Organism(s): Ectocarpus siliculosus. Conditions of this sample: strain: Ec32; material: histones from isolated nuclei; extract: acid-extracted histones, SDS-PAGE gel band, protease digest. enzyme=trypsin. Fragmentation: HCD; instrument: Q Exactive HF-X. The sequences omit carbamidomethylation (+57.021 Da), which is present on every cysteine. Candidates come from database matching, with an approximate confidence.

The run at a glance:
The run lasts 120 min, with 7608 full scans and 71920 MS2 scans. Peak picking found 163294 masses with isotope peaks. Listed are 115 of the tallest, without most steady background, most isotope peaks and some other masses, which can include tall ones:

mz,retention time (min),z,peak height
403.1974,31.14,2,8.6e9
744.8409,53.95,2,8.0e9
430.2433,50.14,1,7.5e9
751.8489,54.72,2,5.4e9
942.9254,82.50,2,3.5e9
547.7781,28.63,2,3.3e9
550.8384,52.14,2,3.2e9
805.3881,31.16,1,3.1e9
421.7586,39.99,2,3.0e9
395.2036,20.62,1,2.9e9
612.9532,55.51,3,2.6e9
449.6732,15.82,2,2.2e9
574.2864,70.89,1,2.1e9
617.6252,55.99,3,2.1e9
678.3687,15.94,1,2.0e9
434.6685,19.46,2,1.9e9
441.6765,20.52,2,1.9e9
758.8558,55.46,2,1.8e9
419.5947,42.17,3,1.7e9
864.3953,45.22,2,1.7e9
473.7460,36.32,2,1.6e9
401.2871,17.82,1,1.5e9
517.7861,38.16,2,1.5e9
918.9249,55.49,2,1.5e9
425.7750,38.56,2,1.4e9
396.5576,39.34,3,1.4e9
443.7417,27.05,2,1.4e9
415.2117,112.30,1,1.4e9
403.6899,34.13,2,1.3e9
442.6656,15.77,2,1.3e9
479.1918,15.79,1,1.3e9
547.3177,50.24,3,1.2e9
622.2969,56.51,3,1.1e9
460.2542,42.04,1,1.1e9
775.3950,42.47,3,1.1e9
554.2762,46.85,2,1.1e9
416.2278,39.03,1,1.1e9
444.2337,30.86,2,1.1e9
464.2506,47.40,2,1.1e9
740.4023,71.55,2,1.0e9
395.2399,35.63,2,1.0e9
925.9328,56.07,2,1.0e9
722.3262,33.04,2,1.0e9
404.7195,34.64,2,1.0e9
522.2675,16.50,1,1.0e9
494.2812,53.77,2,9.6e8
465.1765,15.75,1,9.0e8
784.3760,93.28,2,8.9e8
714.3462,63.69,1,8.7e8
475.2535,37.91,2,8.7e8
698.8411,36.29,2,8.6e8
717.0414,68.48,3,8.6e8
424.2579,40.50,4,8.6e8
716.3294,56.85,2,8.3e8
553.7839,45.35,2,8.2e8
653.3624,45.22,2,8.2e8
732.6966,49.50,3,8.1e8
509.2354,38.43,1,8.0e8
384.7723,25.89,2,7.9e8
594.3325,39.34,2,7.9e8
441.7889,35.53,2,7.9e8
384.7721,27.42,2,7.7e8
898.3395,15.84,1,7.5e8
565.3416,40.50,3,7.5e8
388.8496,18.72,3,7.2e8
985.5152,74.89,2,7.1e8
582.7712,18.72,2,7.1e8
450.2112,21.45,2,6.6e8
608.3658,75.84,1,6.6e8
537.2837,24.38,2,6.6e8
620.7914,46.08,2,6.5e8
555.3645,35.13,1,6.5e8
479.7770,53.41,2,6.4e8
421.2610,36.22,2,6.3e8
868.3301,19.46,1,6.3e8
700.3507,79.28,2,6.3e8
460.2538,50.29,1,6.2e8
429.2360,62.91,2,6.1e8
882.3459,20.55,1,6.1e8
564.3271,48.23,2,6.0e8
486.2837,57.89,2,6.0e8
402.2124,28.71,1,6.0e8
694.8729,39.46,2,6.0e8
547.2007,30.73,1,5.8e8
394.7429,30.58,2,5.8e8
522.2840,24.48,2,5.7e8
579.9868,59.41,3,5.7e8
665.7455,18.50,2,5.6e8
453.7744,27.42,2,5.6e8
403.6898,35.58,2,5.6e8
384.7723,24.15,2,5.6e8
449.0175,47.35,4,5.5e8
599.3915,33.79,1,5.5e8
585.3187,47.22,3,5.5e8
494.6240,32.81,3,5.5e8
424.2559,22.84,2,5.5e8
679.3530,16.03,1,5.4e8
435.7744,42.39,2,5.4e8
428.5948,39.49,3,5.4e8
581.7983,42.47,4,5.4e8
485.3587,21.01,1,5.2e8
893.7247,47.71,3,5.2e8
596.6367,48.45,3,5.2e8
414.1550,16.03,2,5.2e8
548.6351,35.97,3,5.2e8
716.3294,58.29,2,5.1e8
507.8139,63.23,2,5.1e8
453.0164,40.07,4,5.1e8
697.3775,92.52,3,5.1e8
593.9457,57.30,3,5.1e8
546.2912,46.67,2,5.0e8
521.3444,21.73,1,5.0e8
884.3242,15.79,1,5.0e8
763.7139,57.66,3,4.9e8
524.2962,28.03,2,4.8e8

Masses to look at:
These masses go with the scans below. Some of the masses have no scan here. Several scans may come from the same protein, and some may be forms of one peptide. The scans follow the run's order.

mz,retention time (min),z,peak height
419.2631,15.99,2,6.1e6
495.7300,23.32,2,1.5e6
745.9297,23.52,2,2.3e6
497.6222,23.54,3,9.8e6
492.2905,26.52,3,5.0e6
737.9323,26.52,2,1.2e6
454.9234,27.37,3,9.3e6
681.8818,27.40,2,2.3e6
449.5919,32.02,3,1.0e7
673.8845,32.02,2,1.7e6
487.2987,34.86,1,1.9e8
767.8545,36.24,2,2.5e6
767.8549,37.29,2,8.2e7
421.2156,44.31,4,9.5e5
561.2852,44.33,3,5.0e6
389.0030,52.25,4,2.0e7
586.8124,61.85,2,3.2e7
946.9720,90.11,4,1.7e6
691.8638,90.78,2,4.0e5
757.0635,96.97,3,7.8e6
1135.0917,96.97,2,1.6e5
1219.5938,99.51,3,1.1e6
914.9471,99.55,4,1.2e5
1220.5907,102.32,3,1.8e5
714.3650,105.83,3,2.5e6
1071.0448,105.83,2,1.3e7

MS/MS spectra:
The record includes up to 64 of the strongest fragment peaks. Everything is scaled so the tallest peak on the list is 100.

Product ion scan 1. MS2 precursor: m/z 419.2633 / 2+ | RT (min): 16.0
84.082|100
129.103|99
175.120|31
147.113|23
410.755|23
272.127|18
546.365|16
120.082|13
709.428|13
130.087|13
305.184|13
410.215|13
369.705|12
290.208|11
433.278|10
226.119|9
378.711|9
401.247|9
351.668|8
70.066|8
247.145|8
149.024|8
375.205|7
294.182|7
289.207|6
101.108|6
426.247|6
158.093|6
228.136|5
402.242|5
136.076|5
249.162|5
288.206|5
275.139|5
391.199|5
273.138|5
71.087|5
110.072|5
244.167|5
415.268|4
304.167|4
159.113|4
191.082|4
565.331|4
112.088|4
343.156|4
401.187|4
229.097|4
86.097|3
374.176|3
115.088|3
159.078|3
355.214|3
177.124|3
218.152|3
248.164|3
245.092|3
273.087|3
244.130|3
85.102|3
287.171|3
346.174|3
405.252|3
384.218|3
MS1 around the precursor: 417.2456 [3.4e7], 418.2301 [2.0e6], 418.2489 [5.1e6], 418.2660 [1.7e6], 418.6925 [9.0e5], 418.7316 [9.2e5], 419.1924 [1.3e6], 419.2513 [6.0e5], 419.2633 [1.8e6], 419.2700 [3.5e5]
Suggested sequence: KYIKGTK
Confidence: 99%
Protein: Cytochrome c (CYC, D7FT78)
Assigned peaks:
84.082: imm K-NH3
129.103: y_1-H2O
147.113: y_1
410.755: precursor-NH3^2+
546.365: y_5
709.428: y_6
130.087: y_1-NH3
305.184: y_3
433.278: y_4
101.108: a_1
136.076: imm Y
275.139: b_2-NH3
415.268: y_4-H2O
86.097: imm L/I
355.214: y_6^2+
248.164: y_2
287.171: y_3-H2O
405.252: b_3

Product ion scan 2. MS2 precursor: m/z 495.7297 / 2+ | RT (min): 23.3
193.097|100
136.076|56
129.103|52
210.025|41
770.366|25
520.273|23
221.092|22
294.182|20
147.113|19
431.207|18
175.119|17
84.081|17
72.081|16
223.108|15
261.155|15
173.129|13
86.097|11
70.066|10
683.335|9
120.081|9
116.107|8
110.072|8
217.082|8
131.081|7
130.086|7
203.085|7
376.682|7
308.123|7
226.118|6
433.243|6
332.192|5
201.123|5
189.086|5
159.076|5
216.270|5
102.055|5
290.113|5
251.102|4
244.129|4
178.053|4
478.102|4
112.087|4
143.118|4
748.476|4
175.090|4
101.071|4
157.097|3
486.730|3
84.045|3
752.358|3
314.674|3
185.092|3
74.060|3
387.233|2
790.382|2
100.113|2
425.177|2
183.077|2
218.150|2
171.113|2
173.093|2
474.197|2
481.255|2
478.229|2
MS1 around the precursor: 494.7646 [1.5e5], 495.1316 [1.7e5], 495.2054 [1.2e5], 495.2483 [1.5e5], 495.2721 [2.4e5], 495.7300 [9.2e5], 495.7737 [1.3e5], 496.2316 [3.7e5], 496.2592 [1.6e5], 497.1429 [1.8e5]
Suggested sequence: GYSYSTANK
Confidence: 99%
Protein: Cytochrome c (CYC, D7FT78)
Assigned peaks:
193.097: a_2
136.076: imm Y
129.103: y_1-H2O
770.366: y_7
520.273: y_5
221.092: b_2
147.113: y_1
84.081: imm K-NH3
223.108: int. YS-CO
261.155: y_2
683.335: y_6
130.086: y_1-NH3
376.682: y_7-H2O^2+
308.123: b_3
433.243: y_4
332.192: y_3
189.086: int. ST
290.113: b_3-H2O
251.102: int. YS
244.129: y_2-NH3
752.358: y_7-H2O
74.060: imm T
173.093: int. TA

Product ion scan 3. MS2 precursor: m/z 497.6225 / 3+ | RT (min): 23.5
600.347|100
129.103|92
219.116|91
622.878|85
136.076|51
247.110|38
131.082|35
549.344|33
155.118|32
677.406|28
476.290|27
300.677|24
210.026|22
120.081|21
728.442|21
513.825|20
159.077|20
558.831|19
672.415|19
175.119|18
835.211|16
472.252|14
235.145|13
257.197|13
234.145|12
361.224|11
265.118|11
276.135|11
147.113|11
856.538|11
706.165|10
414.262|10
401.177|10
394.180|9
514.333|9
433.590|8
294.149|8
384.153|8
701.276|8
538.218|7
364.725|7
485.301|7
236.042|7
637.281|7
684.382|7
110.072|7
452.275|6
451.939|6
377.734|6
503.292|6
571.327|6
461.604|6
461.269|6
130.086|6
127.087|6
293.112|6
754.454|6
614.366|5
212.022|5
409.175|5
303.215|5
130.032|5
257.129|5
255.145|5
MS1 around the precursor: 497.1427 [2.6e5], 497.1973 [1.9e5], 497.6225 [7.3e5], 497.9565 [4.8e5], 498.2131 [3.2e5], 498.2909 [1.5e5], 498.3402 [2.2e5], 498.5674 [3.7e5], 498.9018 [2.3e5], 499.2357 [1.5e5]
Suggested sequence: M[+15.9949]VFAGIKKPAERK
Confidence: 99%
Protein: Cytochrome c (CYC, D7FT78)
Assigned peaks:
600.347: y_5
129.103: y_1-H2O
219.116: a_2
622.878: y_11^2+
247.110: b_2
549.344: y_10^2+
476.290: precursor-CH4SO^3+
300.677: y_5^2+
120.081: imm F
728.442: y_6
513.825: y_9^2+
672.415: y_12^2+
257.197: int. KK
276.135: int. FAG
147.113: y_1
856.538: y_7
394.180: b_3
364.725: y_6^2+
503.292: y_4
571.327: b_6-CH4SO
130.086: y_1-NH3
614.366: y_11-NH3^2+
303.215: y_2

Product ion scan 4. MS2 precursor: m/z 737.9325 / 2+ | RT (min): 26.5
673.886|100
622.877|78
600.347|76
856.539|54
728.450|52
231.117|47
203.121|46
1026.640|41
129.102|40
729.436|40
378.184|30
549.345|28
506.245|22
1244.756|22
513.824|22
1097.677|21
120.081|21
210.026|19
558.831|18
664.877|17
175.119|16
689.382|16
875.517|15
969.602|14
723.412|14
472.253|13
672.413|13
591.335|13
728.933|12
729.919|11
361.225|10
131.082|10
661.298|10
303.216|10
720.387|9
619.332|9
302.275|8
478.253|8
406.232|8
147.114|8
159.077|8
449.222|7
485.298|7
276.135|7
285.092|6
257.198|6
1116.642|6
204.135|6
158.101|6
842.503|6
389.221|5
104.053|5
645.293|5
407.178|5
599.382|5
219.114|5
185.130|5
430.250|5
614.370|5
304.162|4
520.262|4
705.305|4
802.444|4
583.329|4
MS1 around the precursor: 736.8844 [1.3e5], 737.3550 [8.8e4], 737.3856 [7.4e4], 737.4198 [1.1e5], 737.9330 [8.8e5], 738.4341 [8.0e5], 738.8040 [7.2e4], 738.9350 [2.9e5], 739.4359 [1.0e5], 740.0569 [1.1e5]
Relative to scan 3, this peptide measures about 16.00 Da lighter. The peaks in common include that scan's y_2, y_5, y_6, y_7, y_9^2+, y_10^2+, y_11^2+ and y_12^2+. Moved by the same mass: that scan's b_2 to 231.117, b_3 to 378.184.
Suggested sequence: MVFAGIKKPAERK
Confidence: 99%
Protein: Cytochrome c (CYC, D7FT78)
Assigned peaks:
622.877: y_11^2+
600.347: y_5
856.539: y_7
728.450: y_6
231.117: b_2
203.121: a_2
1026.640: y_9
129.102: y_1-H2O
378.184: b_3
549.345: y_10^2+
506.245: b_5
1244.756: y_11
513.824: y_9^2+
1097.677: y_10
120.081: imm F
664.877: b_12^2+
875.517: b_8
672.413: y_12^2+
591.335: a_6
728.933: precursor-H2O^2+
303.216: y_2
619.332: b_6
147.114: y_1
449.222: b_4
276.135: int. FAG
257.198: int. KK
389.221: int. FAGI
104.053: imm M
219.114: int. FA
614.370: y_11-NH3^2+
583.329: y_5-NH3

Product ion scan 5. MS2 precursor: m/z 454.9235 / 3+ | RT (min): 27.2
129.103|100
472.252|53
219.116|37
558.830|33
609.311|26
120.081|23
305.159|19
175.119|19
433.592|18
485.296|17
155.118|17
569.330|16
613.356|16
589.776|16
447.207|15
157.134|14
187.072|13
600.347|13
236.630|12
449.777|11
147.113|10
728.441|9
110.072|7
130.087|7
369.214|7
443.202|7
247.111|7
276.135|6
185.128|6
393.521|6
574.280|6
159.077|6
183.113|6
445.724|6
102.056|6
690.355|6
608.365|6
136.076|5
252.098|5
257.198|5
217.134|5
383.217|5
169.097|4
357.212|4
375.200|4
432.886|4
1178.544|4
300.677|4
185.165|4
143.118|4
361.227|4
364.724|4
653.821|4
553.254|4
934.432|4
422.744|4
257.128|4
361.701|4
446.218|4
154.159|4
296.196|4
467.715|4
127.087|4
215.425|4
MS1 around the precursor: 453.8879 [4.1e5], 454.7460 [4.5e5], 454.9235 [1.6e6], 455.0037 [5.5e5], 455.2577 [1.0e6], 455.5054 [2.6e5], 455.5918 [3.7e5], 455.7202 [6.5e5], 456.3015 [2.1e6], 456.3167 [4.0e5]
Relative to scan 3, this peptide measures about 128.10 Da lighter. Shared peaks include that scan's b_2. Shifted by that mass, divided by the ion's charge: that scan's y_2 to 175.119 (y_1 here), y_4 to 375.200 (y_3 here), y_5 to 472.252 (y_4 here), y_5^2+ to 236.630 (y_4^2+ here), y_6 to 600.347 (y_5 here).
Suggested sequence: M[+15.9949]VFAGIKKPAER
Confidence: 99%
Protein: Cytochrome c (CYC, D7FT78)
Assigned peaks:
472.252: y_4
219.116: a_2
558.830: y_10^2+
120.081: imm F
175.119: y_1
433.592: precursor-CH4SO^3+
485.296: y_9^2+
447.207: b_4-H2O
600.347: y_5
236.630: y_4^2+
449.777: y_8^2+
728.441: y_6
247.111: b_2
276.135: int. FAG
183.113: b_2-CH4SO
102.056: imm E
608.365: y_11^2+
375.200: y_3
300.677: y_5^2+
364.724: y_6^2+

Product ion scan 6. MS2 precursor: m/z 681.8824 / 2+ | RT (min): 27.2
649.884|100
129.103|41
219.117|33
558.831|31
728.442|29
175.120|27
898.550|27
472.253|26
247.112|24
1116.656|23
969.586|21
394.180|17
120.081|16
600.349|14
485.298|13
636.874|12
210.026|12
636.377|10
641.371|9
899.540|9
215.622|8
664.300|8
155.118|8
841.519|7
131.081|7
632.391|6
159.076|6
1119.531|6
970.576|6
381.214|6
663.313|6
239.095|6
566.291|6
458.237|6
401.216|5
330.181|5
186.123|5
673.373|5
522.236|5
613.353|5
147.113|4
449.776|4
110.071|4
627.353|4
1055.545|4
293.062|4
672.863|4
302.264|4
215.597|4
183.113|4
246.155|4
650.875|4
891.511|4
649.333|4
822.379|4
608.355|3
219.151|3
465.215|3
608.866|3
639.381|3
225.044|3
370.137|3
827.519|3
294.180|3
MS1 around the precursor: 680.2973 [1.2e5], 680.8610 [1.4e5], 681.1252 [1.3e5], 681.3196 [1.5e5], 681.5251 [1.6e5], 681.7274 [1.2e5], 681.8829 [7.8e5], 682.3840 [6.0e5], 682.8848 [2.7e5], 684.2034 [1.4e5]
The same neutral mass as scan 5, at another charge and at about the same time. Recurring here: that scan's b_2, y_1, y_4, y_5, y_6, y_8^2+, y_9^2+ and y_10^2+.
Suggested sequence: M[+15.9949]VFAGIKKPAER
Confidence: 99%
Protein: Cytochrome c (CYC, D7FT78)
Assigned peaks:
649.884: precursor-CH4SO^2+
219.117: a_2
558.831: y_10^2+
728.442: y_6
175.120: y_1
898.550: y_8
472.253: y_4
247.112: b_2
1116.656: y_10
969.586: y_9
394.180: b_3
120.081: imm F
600.349: y_5
485.298: y_9^2+
841.519: y_7
458.237: b_5-CH4SO
401.216: b_4-CH4SO
330.181: b_3-CH4SO
673.373: precursor-NH3^2+
522.236: b_5
449.776: y_8^2+
183.113: b_2-CH4SO
891.511: b_8
465.215: b_4
827.519: b_8-CH4SO

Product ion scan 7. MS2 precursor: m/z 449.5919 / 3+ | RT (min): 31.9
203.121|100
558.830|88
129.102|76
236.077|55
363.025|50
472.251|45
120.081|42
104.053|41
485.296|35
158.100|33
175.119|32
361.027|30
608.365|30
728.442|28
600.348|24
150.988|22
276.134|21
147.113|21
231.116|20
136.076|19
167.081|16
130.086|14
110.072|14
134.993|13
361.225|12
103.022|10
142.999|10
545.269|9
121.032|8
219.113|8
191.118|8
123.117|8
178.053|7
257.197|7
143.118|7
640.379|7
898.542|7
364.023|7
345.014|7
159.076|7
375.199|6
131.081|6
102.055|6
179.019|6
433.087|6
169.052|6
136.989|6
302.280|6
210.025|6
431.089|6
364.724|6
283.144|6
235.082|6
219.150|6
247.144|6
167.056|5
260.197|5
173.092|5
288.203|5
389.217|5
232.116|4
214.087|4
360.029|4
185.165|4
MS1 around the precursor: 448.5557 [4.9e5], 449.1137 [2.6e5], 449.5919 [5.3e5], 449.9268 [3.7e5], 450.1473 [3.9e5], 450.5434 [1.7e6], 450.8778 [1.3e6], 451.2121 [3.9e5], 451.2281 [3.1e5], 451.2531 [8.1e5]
Relative to scan 5, the neutral mass is about 15.99 Da lighter. Shared peaks include that scan's y_3, y_4, y_5, y_6, y_6^2+, y_9^2+, y_10^2+ and y_11^2+. Moved by the same mass: scan 5's b_2 to 231.116.
Suggested sequence: MVFAGIKKPAER
Confidence: 99%
Protein: Cytochrome c (CYC, D7FT78)
Assigned peaks:
203.121: a_2
558.830: y_10^2+
472.251: y_4
120.081: imm F
104.053: imm M
485.296: y_9^2+
175.119: y_1
608.365: y_11^2+
728.442: y_6
600.348: y_5
276.134: int. FAG
231.116: b_2
219.113: int. FA
191.118: int. FA-CO
257.197: int. KK
898.542: y_8
375.199: y_3
102.055: imm E
364.724: y_6^2+
219.150: int. VF-CO
247.144: int. VF
389.217: int. FAGI

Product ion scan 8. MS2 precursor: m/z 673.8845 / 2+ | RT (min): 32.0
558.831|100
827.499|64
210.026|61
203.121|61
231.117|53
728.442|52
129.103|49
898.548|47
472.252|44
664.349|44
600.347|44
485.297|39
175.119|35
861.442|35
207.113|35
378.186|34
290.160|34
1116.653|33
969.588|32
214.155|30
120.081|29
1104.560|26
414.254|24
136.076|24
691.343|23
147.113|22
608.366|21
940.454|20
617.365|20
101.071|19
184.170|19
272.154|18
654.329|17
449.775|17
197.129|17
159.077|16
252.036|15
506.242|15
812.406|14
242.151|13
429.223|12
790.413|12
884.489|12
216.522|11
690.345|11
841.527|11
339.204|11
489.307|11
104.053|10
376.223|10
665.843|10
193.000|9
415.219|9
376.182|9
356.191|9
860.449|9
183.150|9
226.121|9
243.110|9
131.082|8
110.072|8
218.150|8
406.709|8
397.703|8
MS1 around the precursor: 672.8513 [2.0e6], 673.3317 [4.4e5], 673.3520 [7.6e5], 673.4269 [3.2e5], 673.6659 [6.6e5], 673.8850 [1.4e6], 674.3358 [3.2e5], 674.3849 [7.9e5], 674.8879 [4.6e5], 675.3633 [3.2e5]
Same neutral mass as scan 7, at another charge and at about the same time. Shared peaks include that scan's y_1, y_4, y_5, y_6, y_8, y_9^2+, y_10^2+ and y_11^2+.
Suggested sequence: MVFAGIKKPAER
Confidence: 99%
Protein: Cytochrome c (CYC, D7FT78)
Assigned peaks:
558.831: y_10^2+
203.121: a_2
231.117: b_2
728.442: y_6
898.548: y_8
472.252: y_4
600.347: y_5
485.297: y_9^2+
175.119: y_1
378.186: b_3
1116.653: y_10
969.588: y_9
120.081: imm F
608.366: y_11^2+
449.775: y_8^2+
506.242: b_5
242.151: int. AGI
841.527: y_7
104.053: imm M

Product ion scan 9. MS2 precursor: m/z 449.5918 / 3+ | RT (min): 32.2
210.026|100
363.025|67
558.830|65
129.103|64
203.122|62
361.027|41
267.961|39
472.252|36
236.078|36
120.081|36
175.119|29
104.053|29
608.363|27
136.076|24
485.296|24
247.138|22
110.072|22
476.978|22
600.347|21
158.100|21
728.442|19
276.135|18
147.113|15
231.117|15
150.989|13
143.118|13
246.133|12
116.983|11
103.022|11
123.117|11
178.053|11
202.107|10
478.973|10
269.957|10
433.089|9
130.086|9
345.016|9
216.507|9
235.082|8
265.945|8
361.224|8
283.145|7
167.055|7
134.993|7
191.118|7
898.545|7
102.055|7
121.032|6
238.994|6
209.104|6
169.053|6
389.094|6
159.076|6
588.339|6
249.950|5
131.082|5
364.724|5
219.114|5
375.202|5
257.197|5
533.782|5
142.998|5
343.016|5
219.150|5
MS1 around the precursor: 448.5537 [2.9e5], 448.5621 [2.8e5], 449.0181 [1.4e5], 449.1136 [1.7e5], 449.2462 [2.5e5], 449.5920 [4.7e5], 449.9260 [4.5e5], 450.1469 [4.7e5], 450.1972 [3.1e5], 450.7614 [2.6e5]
The same precursor as scan 7 and at about the same time. The peaks in common include that scan's y_4, y_5, y_6, y_6^2+, y_8, y_9^2+, y_10^2+ and y_11^2+.
Suggested sequence: MVFAGIKKPAER
Confidence: 99%
Protein: Cytochrome c (CYC, D7FT78)
Assigned peaks:
558.830: y_10^2+
203.122: a_2
472.252: y_4
120.081: imm F
175.119: y_1
104.053: imm M
608.363: y_11^2+
485.296: y_9^2+
600.347: y_5
728.442: y_6
276.135: int. FAG
231.117: b_2
898.545: y_8
102.055: imm E
364.724: y_6^2+
375.202: y_3

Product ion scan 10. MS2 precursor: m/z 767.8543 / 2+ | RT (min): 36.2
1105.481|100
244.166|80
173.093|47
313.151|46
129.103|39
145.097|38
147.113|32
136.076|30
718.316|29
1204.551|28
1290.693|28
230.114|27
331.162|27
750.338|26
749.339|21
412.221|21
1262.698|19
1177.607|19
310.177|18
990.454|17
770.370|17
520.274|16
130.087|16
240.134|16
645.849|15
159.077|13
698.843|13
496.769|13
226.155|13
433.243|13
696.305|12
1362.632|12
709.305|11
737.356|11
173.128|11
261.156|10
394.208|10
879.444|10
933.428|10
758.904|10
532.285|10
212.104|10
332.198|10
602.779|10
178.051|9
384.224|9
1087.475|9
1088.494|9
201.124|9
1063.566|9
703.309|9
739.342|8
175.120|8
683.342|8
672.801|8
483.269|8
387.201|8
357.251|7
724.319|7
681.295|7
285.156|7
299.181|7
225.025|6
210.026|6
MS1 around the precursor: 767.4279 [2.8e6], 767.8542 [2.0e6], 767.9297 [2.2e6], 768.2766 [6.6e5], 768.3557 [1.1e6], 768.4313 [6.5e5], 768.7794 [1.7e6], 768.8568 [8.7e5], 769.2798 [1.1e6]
Compared with scan 2, the neutral mass is about 544.25 Da heavier. The peaks in common include that scan's y_1, y_2, y_3, y_4, y_5, y_6 and y_7.
Suggested sequence: TAGTVDGYSYSTANK
Confidence: 99%
Protein: Cytochrome c (CYC, D7FT78)
Assigned peaks:
1105.481: y_10
173.093: b_2
313.151: b_4-H2O
129.103: y_1-H2O
145.097: a_2
147.113: y_1
136.076: imm Y
1204.551: y_11
230.114: b_3
331.162: b_4
412.221: b_5-H2O
990.454: y_9
770.370: y_7
520.274: y_5
130.087: y_1-NH3
159.077: int. GT
433.243: y_4
1362.632: y_13
173.128: int. TV-CO
261.156: y_2
933.428: y_8
212.104: b_3-H2O
332.198: y_3
602.779: y_11^2+
1087.475: y_10-H2O
201.124: int. TV
683.342: y_6
Probably mixed in: RAAPSPQGNIANLPK, charge 2, m/z 767.43; its peaks: y_2 244.166, b_3 299.181, y_3 357.251, b_5 483.269, b_9 879.444, b_11 1063.566, b_12 1177.607, b_13 1290.693

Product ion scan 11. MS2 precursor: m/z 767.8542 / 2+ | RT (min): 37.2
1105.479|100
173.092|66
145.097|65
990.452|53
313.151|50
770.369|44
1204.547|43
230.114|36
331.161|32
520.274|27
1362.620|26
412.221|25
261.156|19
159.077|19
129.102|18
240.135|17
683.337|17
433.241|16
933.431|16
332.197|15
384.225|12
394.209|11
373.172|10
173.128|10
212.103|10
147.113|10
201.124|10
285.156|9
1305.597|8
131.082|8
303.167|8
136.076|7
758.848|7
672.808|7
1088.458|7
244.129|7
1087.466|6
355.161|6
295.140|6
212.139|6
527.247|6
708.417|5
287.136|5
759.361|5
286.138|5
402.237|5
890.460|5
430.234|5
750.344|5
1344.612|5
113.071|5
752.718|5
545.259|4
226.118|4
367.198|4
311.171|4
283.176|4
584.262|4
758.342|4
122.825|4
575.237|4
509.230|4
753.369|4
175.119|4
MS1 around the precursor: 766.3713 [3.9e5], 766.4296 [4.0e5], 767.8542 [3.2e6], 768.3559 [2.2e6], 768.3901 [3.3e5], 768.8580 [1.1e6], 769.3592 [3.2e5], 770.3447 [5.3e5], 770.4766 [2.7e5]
Same precursor as scan 10. Shared peaks include scan 10's y_5, y_6, y_7, y_8, y_9, y_10, y_11 and y_13.
Suggested sequence: TAGTVDGYSYSTANK
Confidence: 99%
Protein: Cytochrome c (CYC, D7FT78)
Assigned peaks:
1105.479: y_10
173.092: b_2
145.097: a_2
990.452: y_9
313.151: b_4-H2O
770.369: y_7
1204.547: y_11
230.114: b_3
331.161: b_4
520.274: y_5
1362.620: y_13
412.221: b_5-H2O
261.156: y_2
159.077: int. GT
129.102: y_1-H2O
683.337: y_6
433.241: y_4
933.431: y_8
332.197: y_3
373.172: int. GTVD
173.128: int. TV-CO
212.103: b_3-H2O
147.113: y_1
201.124: int. TV
1305.597: y_12
131.082: int. GT-CO
303.167: a_4
136.076: imm Y
758.848: precursor-H2O^2+
672.808: y_13-H2O^2+
1088.458: y_10-NH3
244.129: y_2-NH3
1087.466: y_10-H2O
527.247: b_6-H2O
287.136: int. TAN
402.237: a_5
430.234: b_5
1344.612: y_13-H2O
545.259: b_6

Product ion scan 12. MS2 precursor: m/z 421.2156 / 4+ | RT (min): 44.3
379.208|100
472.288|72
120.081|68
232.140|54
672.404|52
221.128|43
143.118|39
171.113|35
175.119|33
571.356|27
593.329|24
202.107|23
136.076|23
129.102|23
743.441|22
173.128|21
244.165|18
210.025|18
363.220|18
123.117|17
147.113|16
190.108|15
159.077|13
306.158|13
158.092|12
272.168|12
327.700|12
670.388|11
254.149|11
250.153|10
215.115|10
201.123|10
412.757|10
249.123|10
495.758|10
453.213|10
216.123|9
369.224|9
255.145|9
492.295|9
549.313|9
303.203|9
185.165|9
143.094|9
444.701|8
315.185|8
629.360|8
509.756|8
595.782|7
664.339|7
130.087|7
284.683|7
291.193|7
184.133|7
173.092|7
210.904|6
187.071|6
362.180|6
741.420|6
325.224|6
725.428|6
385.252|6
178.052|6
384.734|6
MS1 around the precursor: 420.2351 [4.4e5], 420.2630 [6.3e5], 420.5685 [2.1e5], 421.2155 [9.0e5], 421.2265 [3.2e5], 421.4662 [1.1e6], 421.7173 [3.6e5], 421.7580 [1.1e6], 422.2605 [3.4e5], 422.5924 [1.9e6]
Suggested sequence: DAGHKQGPNLN[+0.9840]GLFGR
Confidence: 98%
Protein: Cytochrome c (CYC, D7FT78)
Assigned peaks:
379.208: y_3
120.081: imm F
232.140: y_2
175.119: y_1
190.108: y_3^2+
159.077: a_2
158.092: y_1-NH3
215.115: y_2-NH3
453.213: b_9^2+
492.295: y_4
549.313: y_5
444.701: b_9-NH3^2+
509.756: b_10^2+
595.782: b_12^2+
664.339: y_6
187.071: b_2
362.180: y_3-NH3

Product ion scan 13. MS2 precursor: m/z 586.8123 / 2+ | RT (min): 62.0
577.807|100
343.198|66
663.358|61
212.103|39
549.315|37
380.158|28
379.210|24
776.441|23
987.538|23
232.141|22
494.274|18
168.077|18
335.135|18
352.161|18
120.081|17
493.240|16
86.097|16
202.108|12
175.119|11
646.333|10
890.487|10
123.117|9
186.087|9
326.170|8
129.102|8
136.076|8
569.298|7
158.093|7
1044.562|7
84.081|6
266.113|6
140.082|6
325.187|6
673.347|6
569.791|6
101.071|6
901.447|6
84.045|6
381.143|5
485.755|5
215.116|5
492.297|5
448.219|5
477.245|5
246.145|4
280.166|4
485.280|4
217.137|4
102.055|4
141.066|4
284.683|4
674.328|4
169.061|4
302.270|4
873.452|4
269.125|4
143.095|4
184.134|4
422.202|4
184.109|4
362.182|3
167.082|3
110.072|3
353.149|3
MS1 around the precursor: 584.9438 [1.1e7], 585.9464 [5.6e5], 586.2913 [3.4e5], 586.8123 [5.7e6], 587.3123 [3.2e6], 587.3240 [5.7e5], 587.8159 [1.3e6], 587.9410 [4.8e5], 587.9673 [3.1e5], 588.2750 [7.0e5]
Relative to scan 12, this peptide measures about 509.22 Da lighter. Shared peaks include that scan's y_1, y_2, y_3, y_4 and y_5.
Suggested sequence: QGPNLNGLFGR
Confidence: 99%
Protein: Cytochrome c (CYC, D7FT78)
Assigned peaks:
577.807: precursor-H2O^2+
663.358: y_6
212.103: int. PN
549.315: y_5
380.158: b_4-NH3
379.210: y_3
776.441: y_7
987.538: y_9
232.141: y_2
494.274: y_9^2+
168.077: b_2-H2O
120.081: imm F
493.240: b_5-NH3
86.097: imm L/I
175.119: y_1
646.333: y_6-NH3
890.487: y_8
186.087: b_2
158.093: a_2
1044.562: y_10
266.113: b_3-NH3
325.187: int. PNL
101.071: a_1
84.045: imm Q-NH3
485.755: y_9-NH3^2+
215.116: y_2-NH3
492.297: y_4
169.061: b_2-NH3
873.452: y_8-NH3
269.125: int. GPN
184.109: int. PN-CO
362.182: y_3-NH3

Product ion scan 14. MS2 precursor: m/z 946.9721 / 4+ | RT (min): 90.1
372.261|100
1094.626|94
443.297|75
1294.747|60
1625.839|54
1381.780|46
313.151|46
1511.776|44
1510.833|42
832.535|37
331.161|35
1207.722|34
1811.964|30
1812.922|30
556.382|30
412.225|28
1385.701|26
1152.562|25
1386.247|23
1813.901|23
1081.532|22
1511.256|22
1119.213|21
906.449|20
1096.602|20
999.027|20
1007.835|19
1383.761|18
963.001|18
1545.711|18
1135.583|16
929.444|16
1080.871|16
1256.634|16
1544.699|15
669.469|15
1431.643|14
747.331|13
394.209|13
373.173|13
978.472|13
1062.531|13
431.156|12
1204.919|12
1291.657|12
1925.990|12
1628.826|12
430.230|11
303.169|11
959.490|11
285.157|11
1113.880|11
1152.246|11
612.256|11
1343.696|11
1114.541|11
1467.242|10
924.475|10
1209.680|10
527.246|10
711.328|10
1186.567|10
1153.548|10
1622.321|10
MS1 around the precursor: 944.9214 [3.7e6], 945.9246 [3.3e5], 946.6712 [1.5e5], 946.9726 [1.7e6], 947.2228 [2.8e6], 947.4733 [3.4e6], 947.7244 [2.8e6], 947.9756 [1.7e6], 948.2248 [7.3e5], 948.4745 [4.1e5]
Suggested sequence: TAGTVDGYSYSTANKTSGVLWDESSLFDYLLAPKK
Confidence: 99%
Protein: Cytochrome c (CYC, D7FT78)
Assigned peaks:
372.261: y_3
1094.626: y_9
443.297: y_4
1294.747: y_11
1625.839: y_14
1381.780: y_12
313.151: b_4-H2O
1510.833: y_13
832.535: y_7
331.161: b_4
1207.722: y_10
556.382: y_5
412.225: b_5-H2O
1385.701: y_25^2+
1119.213: y_30^3+
906.449: y_15^2+
963.001: y_16^2+
1080.871: y_29^3+
669.469: y_6
747.331: b_8-H2O
373.173: int. GTVD
978.472: b_20-H2O^2+
431.156: int. WDE
1204.919: y_33^3+
1291.657: y_23^2+
430.230: b_5
303.169: a_4
1152.246: y_31^3+
1467.242: y_26^2+
527.246: b_6-H2O

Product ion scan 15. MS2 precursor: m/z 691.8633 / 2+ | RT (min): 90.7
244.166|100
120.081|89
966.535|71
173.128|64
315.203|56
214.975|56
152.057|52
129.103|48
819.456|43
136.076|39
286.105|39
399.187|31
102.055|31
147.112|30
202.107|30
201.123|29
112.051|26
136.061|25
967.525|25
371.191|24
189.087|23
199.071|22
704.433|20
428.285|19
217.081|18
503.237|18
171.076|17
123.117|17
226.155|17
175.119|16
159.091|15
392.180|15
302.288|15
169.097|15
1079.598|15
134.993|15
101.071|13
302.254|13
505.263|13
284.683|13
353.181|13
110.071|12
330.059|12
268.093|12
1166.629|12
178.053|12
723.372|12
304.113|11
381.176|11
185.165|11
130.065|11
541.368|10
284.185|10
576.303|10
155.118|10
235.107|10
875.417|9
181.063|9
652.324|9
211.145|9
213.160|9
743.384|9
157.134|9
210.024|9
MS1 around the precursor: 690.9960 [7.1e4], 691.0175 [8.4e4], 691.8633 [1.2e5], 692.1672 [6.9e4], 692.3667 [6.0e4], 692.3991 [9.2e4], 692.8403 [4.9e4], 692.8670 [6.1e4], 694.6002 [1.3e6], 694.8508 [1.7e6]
Suggested sequence: ESSLFDYLLAPK
Confidence: 99%
Protein: Cytochrome c (CYC, D7FT78)
Assigned peaks:
244.166: y_2
120.081: imm F
966.535: y_8
173.128: int. SL-CO
315.203: y_3
129.103: y_1-H2O
819.456: y_7
136.076: imm Y
286.105: b_3-H2O
399.187: b_4-H2O
102.055: a_1
147.112: y_1
201.123: int. SL
189.087: a_2
199.071: b_2-H2O
704.433: y_6
428.285: y_4
217.081: b_2
226.155: y_2-H2O
392.180: int. DYL
169.097: int. AP
1079.598: y_9
505.263: int. DYLL
1166.629: y_10
304.113: b_3
541.368: y_5

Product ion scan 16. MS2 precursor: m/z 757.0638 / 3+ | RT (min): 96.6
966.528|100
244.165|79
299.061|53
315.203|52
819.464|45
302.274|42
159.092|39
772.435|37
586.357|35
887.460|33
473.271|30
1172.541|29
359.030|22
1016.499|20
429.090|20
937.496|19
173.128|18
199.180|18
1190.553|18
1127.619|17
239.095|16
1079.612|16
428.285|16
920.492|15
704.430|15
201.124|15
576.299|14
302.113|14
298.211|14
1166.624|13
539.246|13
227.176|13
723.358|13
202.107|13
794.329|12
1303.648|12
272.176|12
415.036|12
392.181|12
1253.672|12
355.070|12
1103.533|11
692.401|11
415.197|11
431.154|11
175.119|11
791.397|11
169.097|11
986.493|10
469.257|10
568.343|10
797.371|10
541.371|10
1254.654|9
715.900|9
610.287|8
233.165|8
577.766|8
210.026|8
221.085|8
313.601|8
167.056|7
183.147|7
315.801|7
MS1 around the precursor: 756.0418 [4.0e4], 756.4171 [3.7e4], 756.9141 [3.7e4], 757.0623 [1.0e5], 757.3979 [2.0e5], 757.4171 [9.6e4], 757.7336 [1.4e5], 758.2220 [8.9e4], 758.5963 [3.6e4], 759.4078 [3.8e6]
Compared with scan 15, this peptide measures about 886.46 Da heavier. Shared peaks include that scan's y_3, y_4, y_5, y_6, y_7, y_8, y_9 and y_10. Moved by the same mass: scan 15's b_2 to 1103.533 (b_10 here), b_3 to 1190.553 (b_11 here).
Suggested sequence: KTSGVLWDESSLFDYLLAPK
Confidence: 99%
Protein: Cytochrome c (CYC, D7FT78)
Assigned peaks:
966.528: y_8
244.165: y_2
315.203: y_3
819.464: y_7
159.092: b_3^2+
772.435: b_7
586.357: b_6
887.460: b_8
473.271: b_5
1172.541: b_11-H2O
1016.499: b_9
173.128: int. SL-CO
199.180: int. LL-CO
1190.553: b_11
1079.612: y_9
428.285: y_4
704.430: y_6
201.124: int. SL
302.113: int. WD
298.211: int. LLA
1166.624: y_10
539.246: int. LFDY
227.176: int. LL
1303.648: b_12
392.181: int. DYL
1253.672: y_11
1103.533: b_10
415.197: int. LWD
431.154: int. WDE
169.097: int. AP
568.343: b_6-H2O
541.371: y_5

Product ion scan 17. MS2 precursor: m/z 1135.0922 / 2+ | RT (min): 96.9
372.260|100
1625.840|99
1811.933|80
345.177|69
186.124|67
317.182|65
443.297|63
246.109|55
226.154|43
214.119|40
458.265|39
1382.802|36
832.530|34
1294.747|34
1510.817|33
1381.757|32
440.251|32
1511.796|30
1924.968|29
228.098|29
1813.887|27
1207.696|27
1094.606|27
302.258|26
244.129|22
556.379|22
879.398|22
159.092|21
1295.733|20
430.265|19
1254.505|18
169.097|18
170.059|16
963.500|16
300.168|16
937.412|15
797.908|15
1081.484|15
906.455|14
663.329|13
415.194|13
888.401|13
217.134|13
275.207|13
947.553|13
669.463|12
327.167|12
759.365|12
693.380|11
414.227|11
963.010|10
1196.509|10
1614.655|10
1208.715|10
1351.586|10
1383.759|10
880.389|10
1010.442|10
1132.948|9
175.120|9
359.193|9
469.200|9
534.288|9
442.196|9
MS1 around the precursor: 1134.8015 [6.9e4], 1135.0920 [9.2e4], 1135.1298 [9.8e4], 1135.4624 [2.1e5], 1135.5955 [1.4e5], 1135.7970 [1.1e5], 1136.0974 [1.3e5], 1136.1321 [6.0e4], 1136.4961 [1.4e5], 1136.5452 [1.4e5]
Relative to scan 14, this peptide measures about 1515.69 Da lighter. The peaks in common include scan 14's y_9, y_10, y_11, y_12, y_13, y_14, y_15^2+ and y_16^2+.
Suggested sequence: TSGVLWDESSLFDYLLAPKK
Confidence: 99%
Protein: Cytochrome c (CYC, D7FT78)
Assigned peaks:
372.260: y_3
1625.840: y_14
1811.933: y_15
345.177: b_4
317.182: a_4
443.297: y_4
246.109: b_3
226.154: int. PK
458.265: b_5
832.530: y_7
1294.747: y_11
1510.817: y_13
1381.757: y_12
440.251: b_5-H2O
1924.968: y_16
228.098: b_3-H2O
1207.696: y_10
1094.606: y_9
244.129: int. SGV
556.379: y_5
159.092: imm W
430.265: a_5
169.097: int. AP
300.168: int. LW
906.455: y_15^2+
415.194: int. LWD
888.401: b_8
275.207: y_2
947.553: y_8
669.463: y_6
327.167: b_4-H2O
759.365: b_7
963.010: y_16^2+

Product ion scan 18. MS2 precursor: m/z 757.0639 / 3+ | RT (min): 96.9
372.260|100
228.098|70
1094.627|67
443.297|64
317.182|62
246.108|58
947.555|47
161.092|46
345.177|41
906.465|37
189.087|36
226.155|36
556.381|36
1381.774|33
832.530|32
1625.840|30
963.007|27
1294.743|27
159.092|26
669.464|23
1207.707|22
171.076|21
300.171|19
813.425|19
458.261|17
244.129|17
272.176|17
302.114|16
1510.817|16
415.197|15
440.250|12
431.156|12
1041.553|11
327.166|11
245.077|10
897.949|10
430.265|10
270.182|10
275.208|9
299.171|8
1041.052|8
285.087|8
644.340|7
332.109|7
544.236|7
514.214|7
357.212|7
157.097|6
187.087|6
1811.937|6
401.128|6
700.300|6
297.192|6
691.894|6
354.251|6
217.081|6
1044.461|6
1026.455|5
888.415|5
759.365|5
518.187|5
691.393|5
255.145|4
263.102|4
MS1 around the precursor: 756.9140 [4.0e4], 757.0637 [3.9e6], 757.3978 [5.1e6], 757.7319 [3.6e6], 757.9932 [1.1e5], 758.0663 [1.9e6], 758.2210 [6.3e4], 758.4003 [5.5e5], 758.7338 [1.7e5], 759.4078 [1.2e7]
Same neutral mass as scan 17, in a different charge state and at about the same time. Recurring here: scan 17's y_10, y_11, y_12, y_13, y_14, y_15, y_15^2+ and y_16^2+.
Suggested sequence: TSGVLWDESSLFDYLLAPKK
Confidence: 99%
Protein: Cytochrome c (CYC, D7FT78)
Assigned peaks:
372.260: y_3
228.098: b_3-H2O
1094.627: y_9
443.297: y_4
317.182: a_4
246.108: b_3
947.555: y_8
161.092: a_2
345.177: b_4
906.465: y_15^2+
189.087: b_2
226.155: int. PK
556.381: y_5
1381.774: y_12
832.530: y_7
1625.840: y_14
963.007: y_16^2+
1294.743: y_11
159.092: imm W
669.464: y_6
1207.707: y_10
171.076: b_2-H2O
300.171: int. LW
813.425: y_14^2+
458.261: b_5
244.129: int. SGV
272.176: int. LW-CO
302.114: int. WD
1510.817: y_13
415.197: int. LWD
440.250: b_5-H2O
431.156: int. WDE
1041.553: y_18^2+ isotope
327.166: b_4-H2O
245.077: int. DE
897.949: y_15-NH3^2+
430.265: a_5
270.182: y_5-NH3^2+
275.208: y_2
1041.052: y_18^2+
644.340: b_6
332.109: int. DES
544.236: int. LWDE
357.212: int. SGVL
157.097: int. GV
1811.937: y_15
297.192: int. APK
691.894: y_12^2+ isotope
354.251: y_3-H2O
217.081: int. ES
1044.461: b_10-H2O
888.415: b_8
759.365: b_7
518.187: int. WDES
691.393: y_12^2+
263.102: int. FD

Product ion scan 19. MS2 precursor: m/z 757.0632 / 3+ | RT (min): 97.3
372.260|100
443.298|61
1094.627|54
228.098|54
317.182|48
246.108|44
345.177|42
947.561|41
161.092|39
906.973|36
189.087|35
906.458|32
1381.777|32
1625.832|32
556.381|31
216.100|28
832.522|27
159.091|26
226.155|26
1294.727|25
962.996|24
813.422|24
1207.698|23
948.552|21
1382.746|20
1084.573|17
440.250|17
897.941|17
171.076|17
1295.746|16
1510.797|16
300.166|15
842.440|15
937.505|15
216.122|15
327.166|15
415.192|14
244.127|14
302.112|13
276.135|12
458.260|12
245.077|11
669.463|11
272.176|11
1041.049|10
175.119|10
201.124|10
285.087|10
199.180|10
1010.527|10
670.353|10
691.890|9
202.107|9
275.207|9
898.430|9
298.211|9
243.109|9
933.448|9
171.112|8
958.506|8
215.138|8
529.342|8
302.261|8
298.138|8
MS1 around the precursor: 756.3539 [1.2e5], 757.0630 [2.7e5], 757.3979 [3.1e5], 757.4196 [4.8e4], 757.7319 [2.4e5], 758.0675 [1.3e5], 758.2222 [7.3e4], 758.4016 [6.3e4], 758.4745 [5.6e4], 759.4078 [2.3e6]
The same neutral mass as scan 17, in a different charge state and at about the same time. The peaks in common include that scan's y_9, y_10, y_11, y_12, y_13, y_14, y_15^2+ and y_16^2+.
Suggested sequence: TSGVLWDESSLFDYLLAPKK
Confidence: 99%
Protein: Cytochrome c (CYC, D7FT78)
Assigned peaks:
372.260: y_3
443.298: y_4
1094.627: y_9
228.098: b_3-H2O
317.182: a_4
246.108: b_3
345.177: b_4
947.561: y_8
161.092: a_2
189.087: b_2
906.458: y_15^2+
1381.777: y_12
1625.832: y_14
556.381: y_5
832.522: y_7
159.091: imm W
226.155: int. PK
1294.727: y_11
962.996: y_16^2+
813.422: y_14^2+
1207.698: y_10
1084.573: y_19^2+
440.250: b_5-H2O
897.941: y_15-NH3^2+
171.076: b_2-H2O
1510.797: y_13
327.166: b_4-H2O
244.127: int. SGV
302.112: int. WD
458.260: b_5
245.077: int. DE
669.463: y_6
1041.049: y_18^2+
201.124: int. SL
275.207: y_2
298.211: int. LLA

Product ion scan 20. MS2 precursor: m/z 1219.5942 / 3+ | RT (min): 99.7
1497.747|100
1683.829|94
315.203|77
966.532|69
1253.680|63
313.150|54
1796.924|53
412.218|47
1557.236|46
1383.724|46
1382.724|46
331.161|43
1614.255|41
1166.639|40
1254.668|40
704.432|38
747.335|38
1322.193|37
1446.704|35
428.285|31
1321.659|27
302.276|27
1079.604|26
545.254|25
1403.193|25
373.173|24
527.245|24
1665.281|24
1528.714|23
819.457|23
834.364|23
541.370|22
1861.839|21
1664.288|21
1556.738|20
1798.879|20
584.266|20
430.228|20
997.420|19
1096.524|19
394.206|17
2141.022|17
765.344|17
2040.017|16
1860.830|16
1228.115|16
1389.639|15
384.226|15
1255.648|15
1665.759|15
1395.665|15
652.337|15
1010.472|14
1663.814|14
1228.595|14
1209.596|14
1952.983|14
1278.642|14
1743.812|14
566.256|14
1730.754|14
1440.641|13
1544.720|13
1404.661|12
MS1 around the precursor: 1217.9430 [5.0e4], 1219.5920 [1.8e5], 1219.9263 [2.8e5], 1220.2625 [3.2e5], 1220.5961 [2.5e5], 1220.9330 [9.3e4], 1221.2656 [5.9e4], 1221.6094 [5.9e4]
Against scan 14, the neutral mass is about 128.10 Da lighter. Shared peaks include scan 14's b_4 and b_5. Shifted by that mass: scan 14's y_4 to 315.203 (y_3 here), y_5 to 428.285 (y_4 here), y_6 to 541.370 (y_5 here), y_7 to 704.432 (y_6 here), y_9 to 966.532 (y_8 here).
Suggested sequence: TAGTVDGYSYSTANKTSGVLWDESSLFDYLLAPK
Confidence: 99%
Protein: Cytochrome c (CYC, D7FT78)
Assigned peaks:
1497.747: y_13
1683.829: y_14
315.203: y_3
966.532: y_8
1253.680: y_11
313.150: b_4-H2O
1796.924: y_15
412.218: b_5-H2O
1557.236: y_28^2+ isotope
1383.724: y_12 isotope
1382.724: y_12
331.161: b_4
1614.255: y_29^2+
1166.639: y_10
704.432: y_6
747.335: b_8-H2O
1446.704: y_26^2+
428.285: y_4
1321.659: y_24^2+
1079.604: y_9
545.254: b_6
1403.193: y_25^2+
373.173: int. GTVD
527.245: b_6-H2O
819.457: y_7
834.364: b_9-H2O
541.370: y_5
1861.839: b_19 isotope
1556.738: y_28^2+
584.266: b_7-H2O
430.228: b_5
997.420: b_10-H2O
765.344: b_8
2040.017: y_18
1860.830: b_19
1663.814: y_30^2+
1952.983: y_17
1743.812: b_18-H2O

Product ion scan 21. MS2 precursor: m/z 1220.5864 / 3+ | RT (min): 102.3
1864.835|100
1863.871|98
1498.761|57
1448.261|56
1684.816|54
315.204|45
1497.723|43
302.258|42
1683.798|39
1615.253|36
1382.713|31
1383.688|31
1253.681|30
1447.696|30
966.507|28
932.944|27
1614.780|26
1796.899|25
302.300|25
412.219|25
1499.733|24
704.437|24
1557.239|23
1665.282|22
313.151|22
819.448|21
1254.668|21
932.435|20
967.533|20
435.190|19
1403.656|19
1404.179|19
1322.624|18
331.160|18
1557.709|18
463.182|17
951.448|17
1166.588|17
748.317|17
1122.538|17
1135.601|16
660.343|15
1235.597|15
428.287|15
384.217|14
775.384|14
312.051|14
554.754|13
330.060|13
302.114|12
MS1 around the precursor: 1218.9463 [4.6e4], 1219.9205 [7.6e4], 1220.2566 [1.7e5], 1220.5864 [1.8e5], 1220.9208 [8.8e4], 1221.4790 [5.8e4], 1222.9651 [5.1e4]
Suggested sequence: TAGTVDGYSYSTAN[+0.9840]KTSGVLWDESSLFDYLLAPK picked at isotope +2
Confidence: 90%
Protein: Cytochrome c (CYC, D7FT78)
Assigned peaks:
1684.816: y_14 isotope
315.204: y_3
1497.723: y_13
1683.798: y_14
1382.713: y_12
1253.681: y_11
966.507: y_8
1614.780: y_29^2+
1796.899: y_15
412.219: b_5-H2O
704.437: y_6
1557.239: y_28^2+
313.151: b_4-H2O
819.448: y_7
331.160: b_4
428.287: y_4

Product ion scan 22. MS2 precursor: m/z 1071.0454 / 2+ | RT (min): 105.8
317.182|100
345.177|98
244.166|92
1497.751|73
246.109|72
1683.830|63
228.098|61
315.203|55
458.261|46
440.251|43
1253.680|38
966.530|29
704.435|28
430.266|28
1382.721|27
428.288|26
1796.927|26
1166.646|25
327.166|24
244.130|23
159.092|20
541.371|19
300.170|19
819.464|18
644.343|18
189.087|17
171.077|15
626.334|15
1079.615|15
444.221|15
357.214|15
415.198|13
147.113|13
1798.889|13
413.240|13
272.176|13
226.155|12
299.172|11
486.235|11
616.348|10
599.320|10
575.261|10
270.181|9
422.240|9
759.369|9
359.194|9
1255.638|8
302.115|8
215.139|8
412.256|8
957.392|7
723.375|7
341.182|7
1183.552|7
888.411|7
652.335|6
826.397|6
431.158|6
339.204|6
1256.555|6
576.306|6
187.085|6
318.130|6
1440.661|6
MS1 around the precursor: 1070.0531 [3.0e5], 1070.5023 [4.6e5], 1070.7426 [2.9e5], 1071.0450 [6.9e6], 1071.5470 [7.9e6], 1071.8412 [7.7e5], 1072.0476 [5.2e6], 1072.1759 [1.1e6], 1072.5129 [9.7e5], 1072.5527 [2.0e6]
Against scan 19, this peptide measures about 128.09 Da lighter. Recurring here: scan 19's b_2, b_3, b_4 and b_5. Moved by the same mass: that scan's y_2 to 147.113 (y_1 here), y_3 to 244.166 (y_2 here), y_4 to 315.203 (y_3 here), y_5 to 428.288 (y_4 here), y_6 to 541.371 (y_5 here).
Suggested sequence: TSGVLWDESSLFDYLLAPK
Confidence: 99%
Protein: Cytochrome c (CYC, D7FT78)
Assigned peaks:
317.182: a_4
345.177: b_4
244.166: y_2
1497.751: y_13
246.109: b_3
1683.830: y_14
228.098: b_3-H2O
315.203: y_3
458.261: b_5
440.251: b_5-H2O
1253.680: y_11
966.530: y_8
704.435: y_6
430.266: a_5
1382.721: y_12
428.288: y_4
1796.927: y_15
1166.646: y_10
327.166: b_4-H2O
244.130: int. SGV
159.092: imm W
541.371: y_5
300.170: int. LW
819.464: y_7
644.343: b_6
189.087: b_2
171.077: b_2-H2O
626.334: b_6-H2O
1079.615: y_9
357.214: int. SGVL
415.198: int. LWD
147.113: y_1
272.176: int. LW-CO
226.155: y_2-H2O
616.348: a_6
270.181: int. GVL
759.369: b_7
302.115: int. WD
888.411: b_8
431.158: int. WDE

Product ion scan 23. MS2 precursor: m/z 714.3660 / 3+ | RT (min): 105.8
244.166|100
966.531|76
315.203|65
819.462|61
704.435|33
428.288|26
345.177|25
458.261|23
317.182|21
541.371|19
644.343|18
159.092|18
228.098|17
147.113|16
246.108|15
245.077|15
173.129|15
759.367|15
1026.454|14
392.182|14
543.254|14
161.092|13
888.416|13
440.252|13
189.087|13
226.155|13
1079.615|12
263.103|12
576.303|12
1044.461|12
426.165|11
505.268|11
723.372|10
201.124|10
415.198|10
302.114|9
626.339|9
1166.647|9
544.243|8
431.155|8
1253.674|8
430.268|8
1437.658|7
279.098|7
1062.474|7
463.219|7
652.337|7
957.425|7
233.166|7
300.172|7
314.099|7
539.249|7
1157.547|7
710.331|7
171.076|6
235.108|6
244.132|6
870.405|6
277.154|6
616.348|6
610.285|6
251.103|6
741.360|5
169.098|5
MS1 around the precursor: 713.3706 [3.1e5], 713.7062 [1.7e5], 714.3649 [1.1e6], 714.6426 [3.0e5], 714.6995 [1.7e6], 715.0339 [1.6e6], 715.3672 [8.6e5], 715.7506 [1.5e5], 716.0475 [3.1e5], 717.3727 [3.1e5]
The same neutral mass as scan 22, at another charge and at about the same time. Shared peaks include scan 22's y_4, y_5, y_6, y_7, y_8, y_9, y_10 and y_11.
Suggested sequence: TSGVLWDESSLFDYLLAPK
Confidence: 99%
Protein: Cytochrome c (CYC, D7FT78)
Assigned peaks:
244.166: y_2
966.531: y_8
315.203: y_3
819.462: y_7
704.435: y_6
428.288: y_4
345.177: b_4
458.261: b_5
317.182: a_4
541.371: y_5
644.343: b_6
159.092: imm W
228.098: b_3-H2O
147.113: y_1
246.108: b_3
245.077: int. DE
173.129: int. SL-CO
759.367: b_7
392.182: int. DYL
161.092: a_2
888.416: b_8
440.252: b_5-H2O
189.087: b_2
226.155: y_2-H2O
1079.615: y_9
263.103: int. FD
1044.461: b_10-H2O
426.165: int. FDY
505.268: int. DYLL
201.124: int. SL
415.198: int. LWD
302.114: int. WD
1166.647: y_10
544.243: int. LWDE
431.155: int. WDE
1253.674: y_11
430.268: a_5
1437.658: b_13
279.098: int. DY
1062.474: b_10
463.219: int. SLFD
957.425: b_9-H2O
300.172: int. LW
539.249: int. LFDY
1157.547: b_11-H2O
171.076: b_2-H2O
235.108: int. FD-CO
244.132: int. SGV
870.405: b_8-H2O
277.154: int. YL
616.348: a_6
251.103: int. DY-CO
741.360: b_7-H2O
169.098: int. AP

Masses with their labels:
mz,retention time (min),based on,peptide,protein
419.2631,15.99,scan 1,KYIKGTK,CYC
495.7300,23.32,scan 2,GYSYSTANK,CYC
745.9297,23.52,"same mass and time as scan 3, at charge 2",M[+15.9949]VFAGIKKPAERK,CYC
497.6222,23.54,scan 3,M[+15.9949]VFAGIKKPAERK,CYC
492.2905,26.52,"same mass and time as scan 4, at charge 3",MVFAGIKKPAERK,CYC
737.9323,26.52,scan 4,MVFAGIKKPAERK,CYC
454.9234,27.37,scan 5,M[+15.9949]VFAGIKKPAER,CYC
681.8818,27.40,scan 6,M[+15.9949]VFAGIKKPAER,CYC
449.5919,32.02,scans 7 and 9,MVFAGIKKPAER,CYC
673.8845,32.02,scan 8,MVFAGIKKPAER,CYC
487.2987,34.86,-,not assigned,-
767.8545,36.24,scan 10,TAGTVDGYSYSTANK,CYC
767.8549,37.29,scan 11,TAGTVDGYSYSTANK,CYC
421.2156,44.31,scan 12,DAGHKQGPNLN[+0.9840]GLFGR,CYC
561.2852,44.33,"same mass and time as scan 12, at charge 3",DAGHKQGPNLN[+0.9840]GLFGR,CYC
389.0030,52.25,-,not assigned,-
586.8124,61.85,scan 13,QGPNLNGLFGR,CYC
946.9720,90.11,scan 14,TAGTVDGYSYSTANKTSGVLWDESSLFDYLLAPKK,CYC
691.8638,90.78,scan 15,ESSLFDYLLAPK,CYC
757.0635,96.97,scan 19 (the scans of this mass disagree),TSGVLWDESSLFDYLLAPKK,CYC
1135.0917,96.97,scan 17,TSGVLWDESSLFDYLLAPKK,CYC
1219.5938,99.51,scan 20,TAGTVDGYSYSTANKTSGVLWDESSLFDYLLAPK,CYC
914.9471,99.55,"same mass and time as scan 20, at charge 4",TAGTVDGYSYSTANKTSGVLWDESSLFDYLLAPK,CYC
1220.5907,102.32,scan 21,TAGTVDGYSYSTAN[+0.9840]KTSGVLWDESSLFDYLLAPK picked at isotope +2,CYC
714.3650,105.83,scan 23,TSGVLWDESSLFDYLLAPK,CYC
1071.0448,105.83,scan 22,TSGVLWDESSLFDYLLAPK,CYC

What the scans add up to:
- Scans 1, 2, 3, 4, 5, 6, 7, 8, 9, 10, 11, 12, 13, 14, 15, 16, 17, 18, 19, 20, 21, 22 and 23: 13 peptides of Cytochrome c (CYC, D7FT78). These scans cover residues 23-92 of its 104 residues.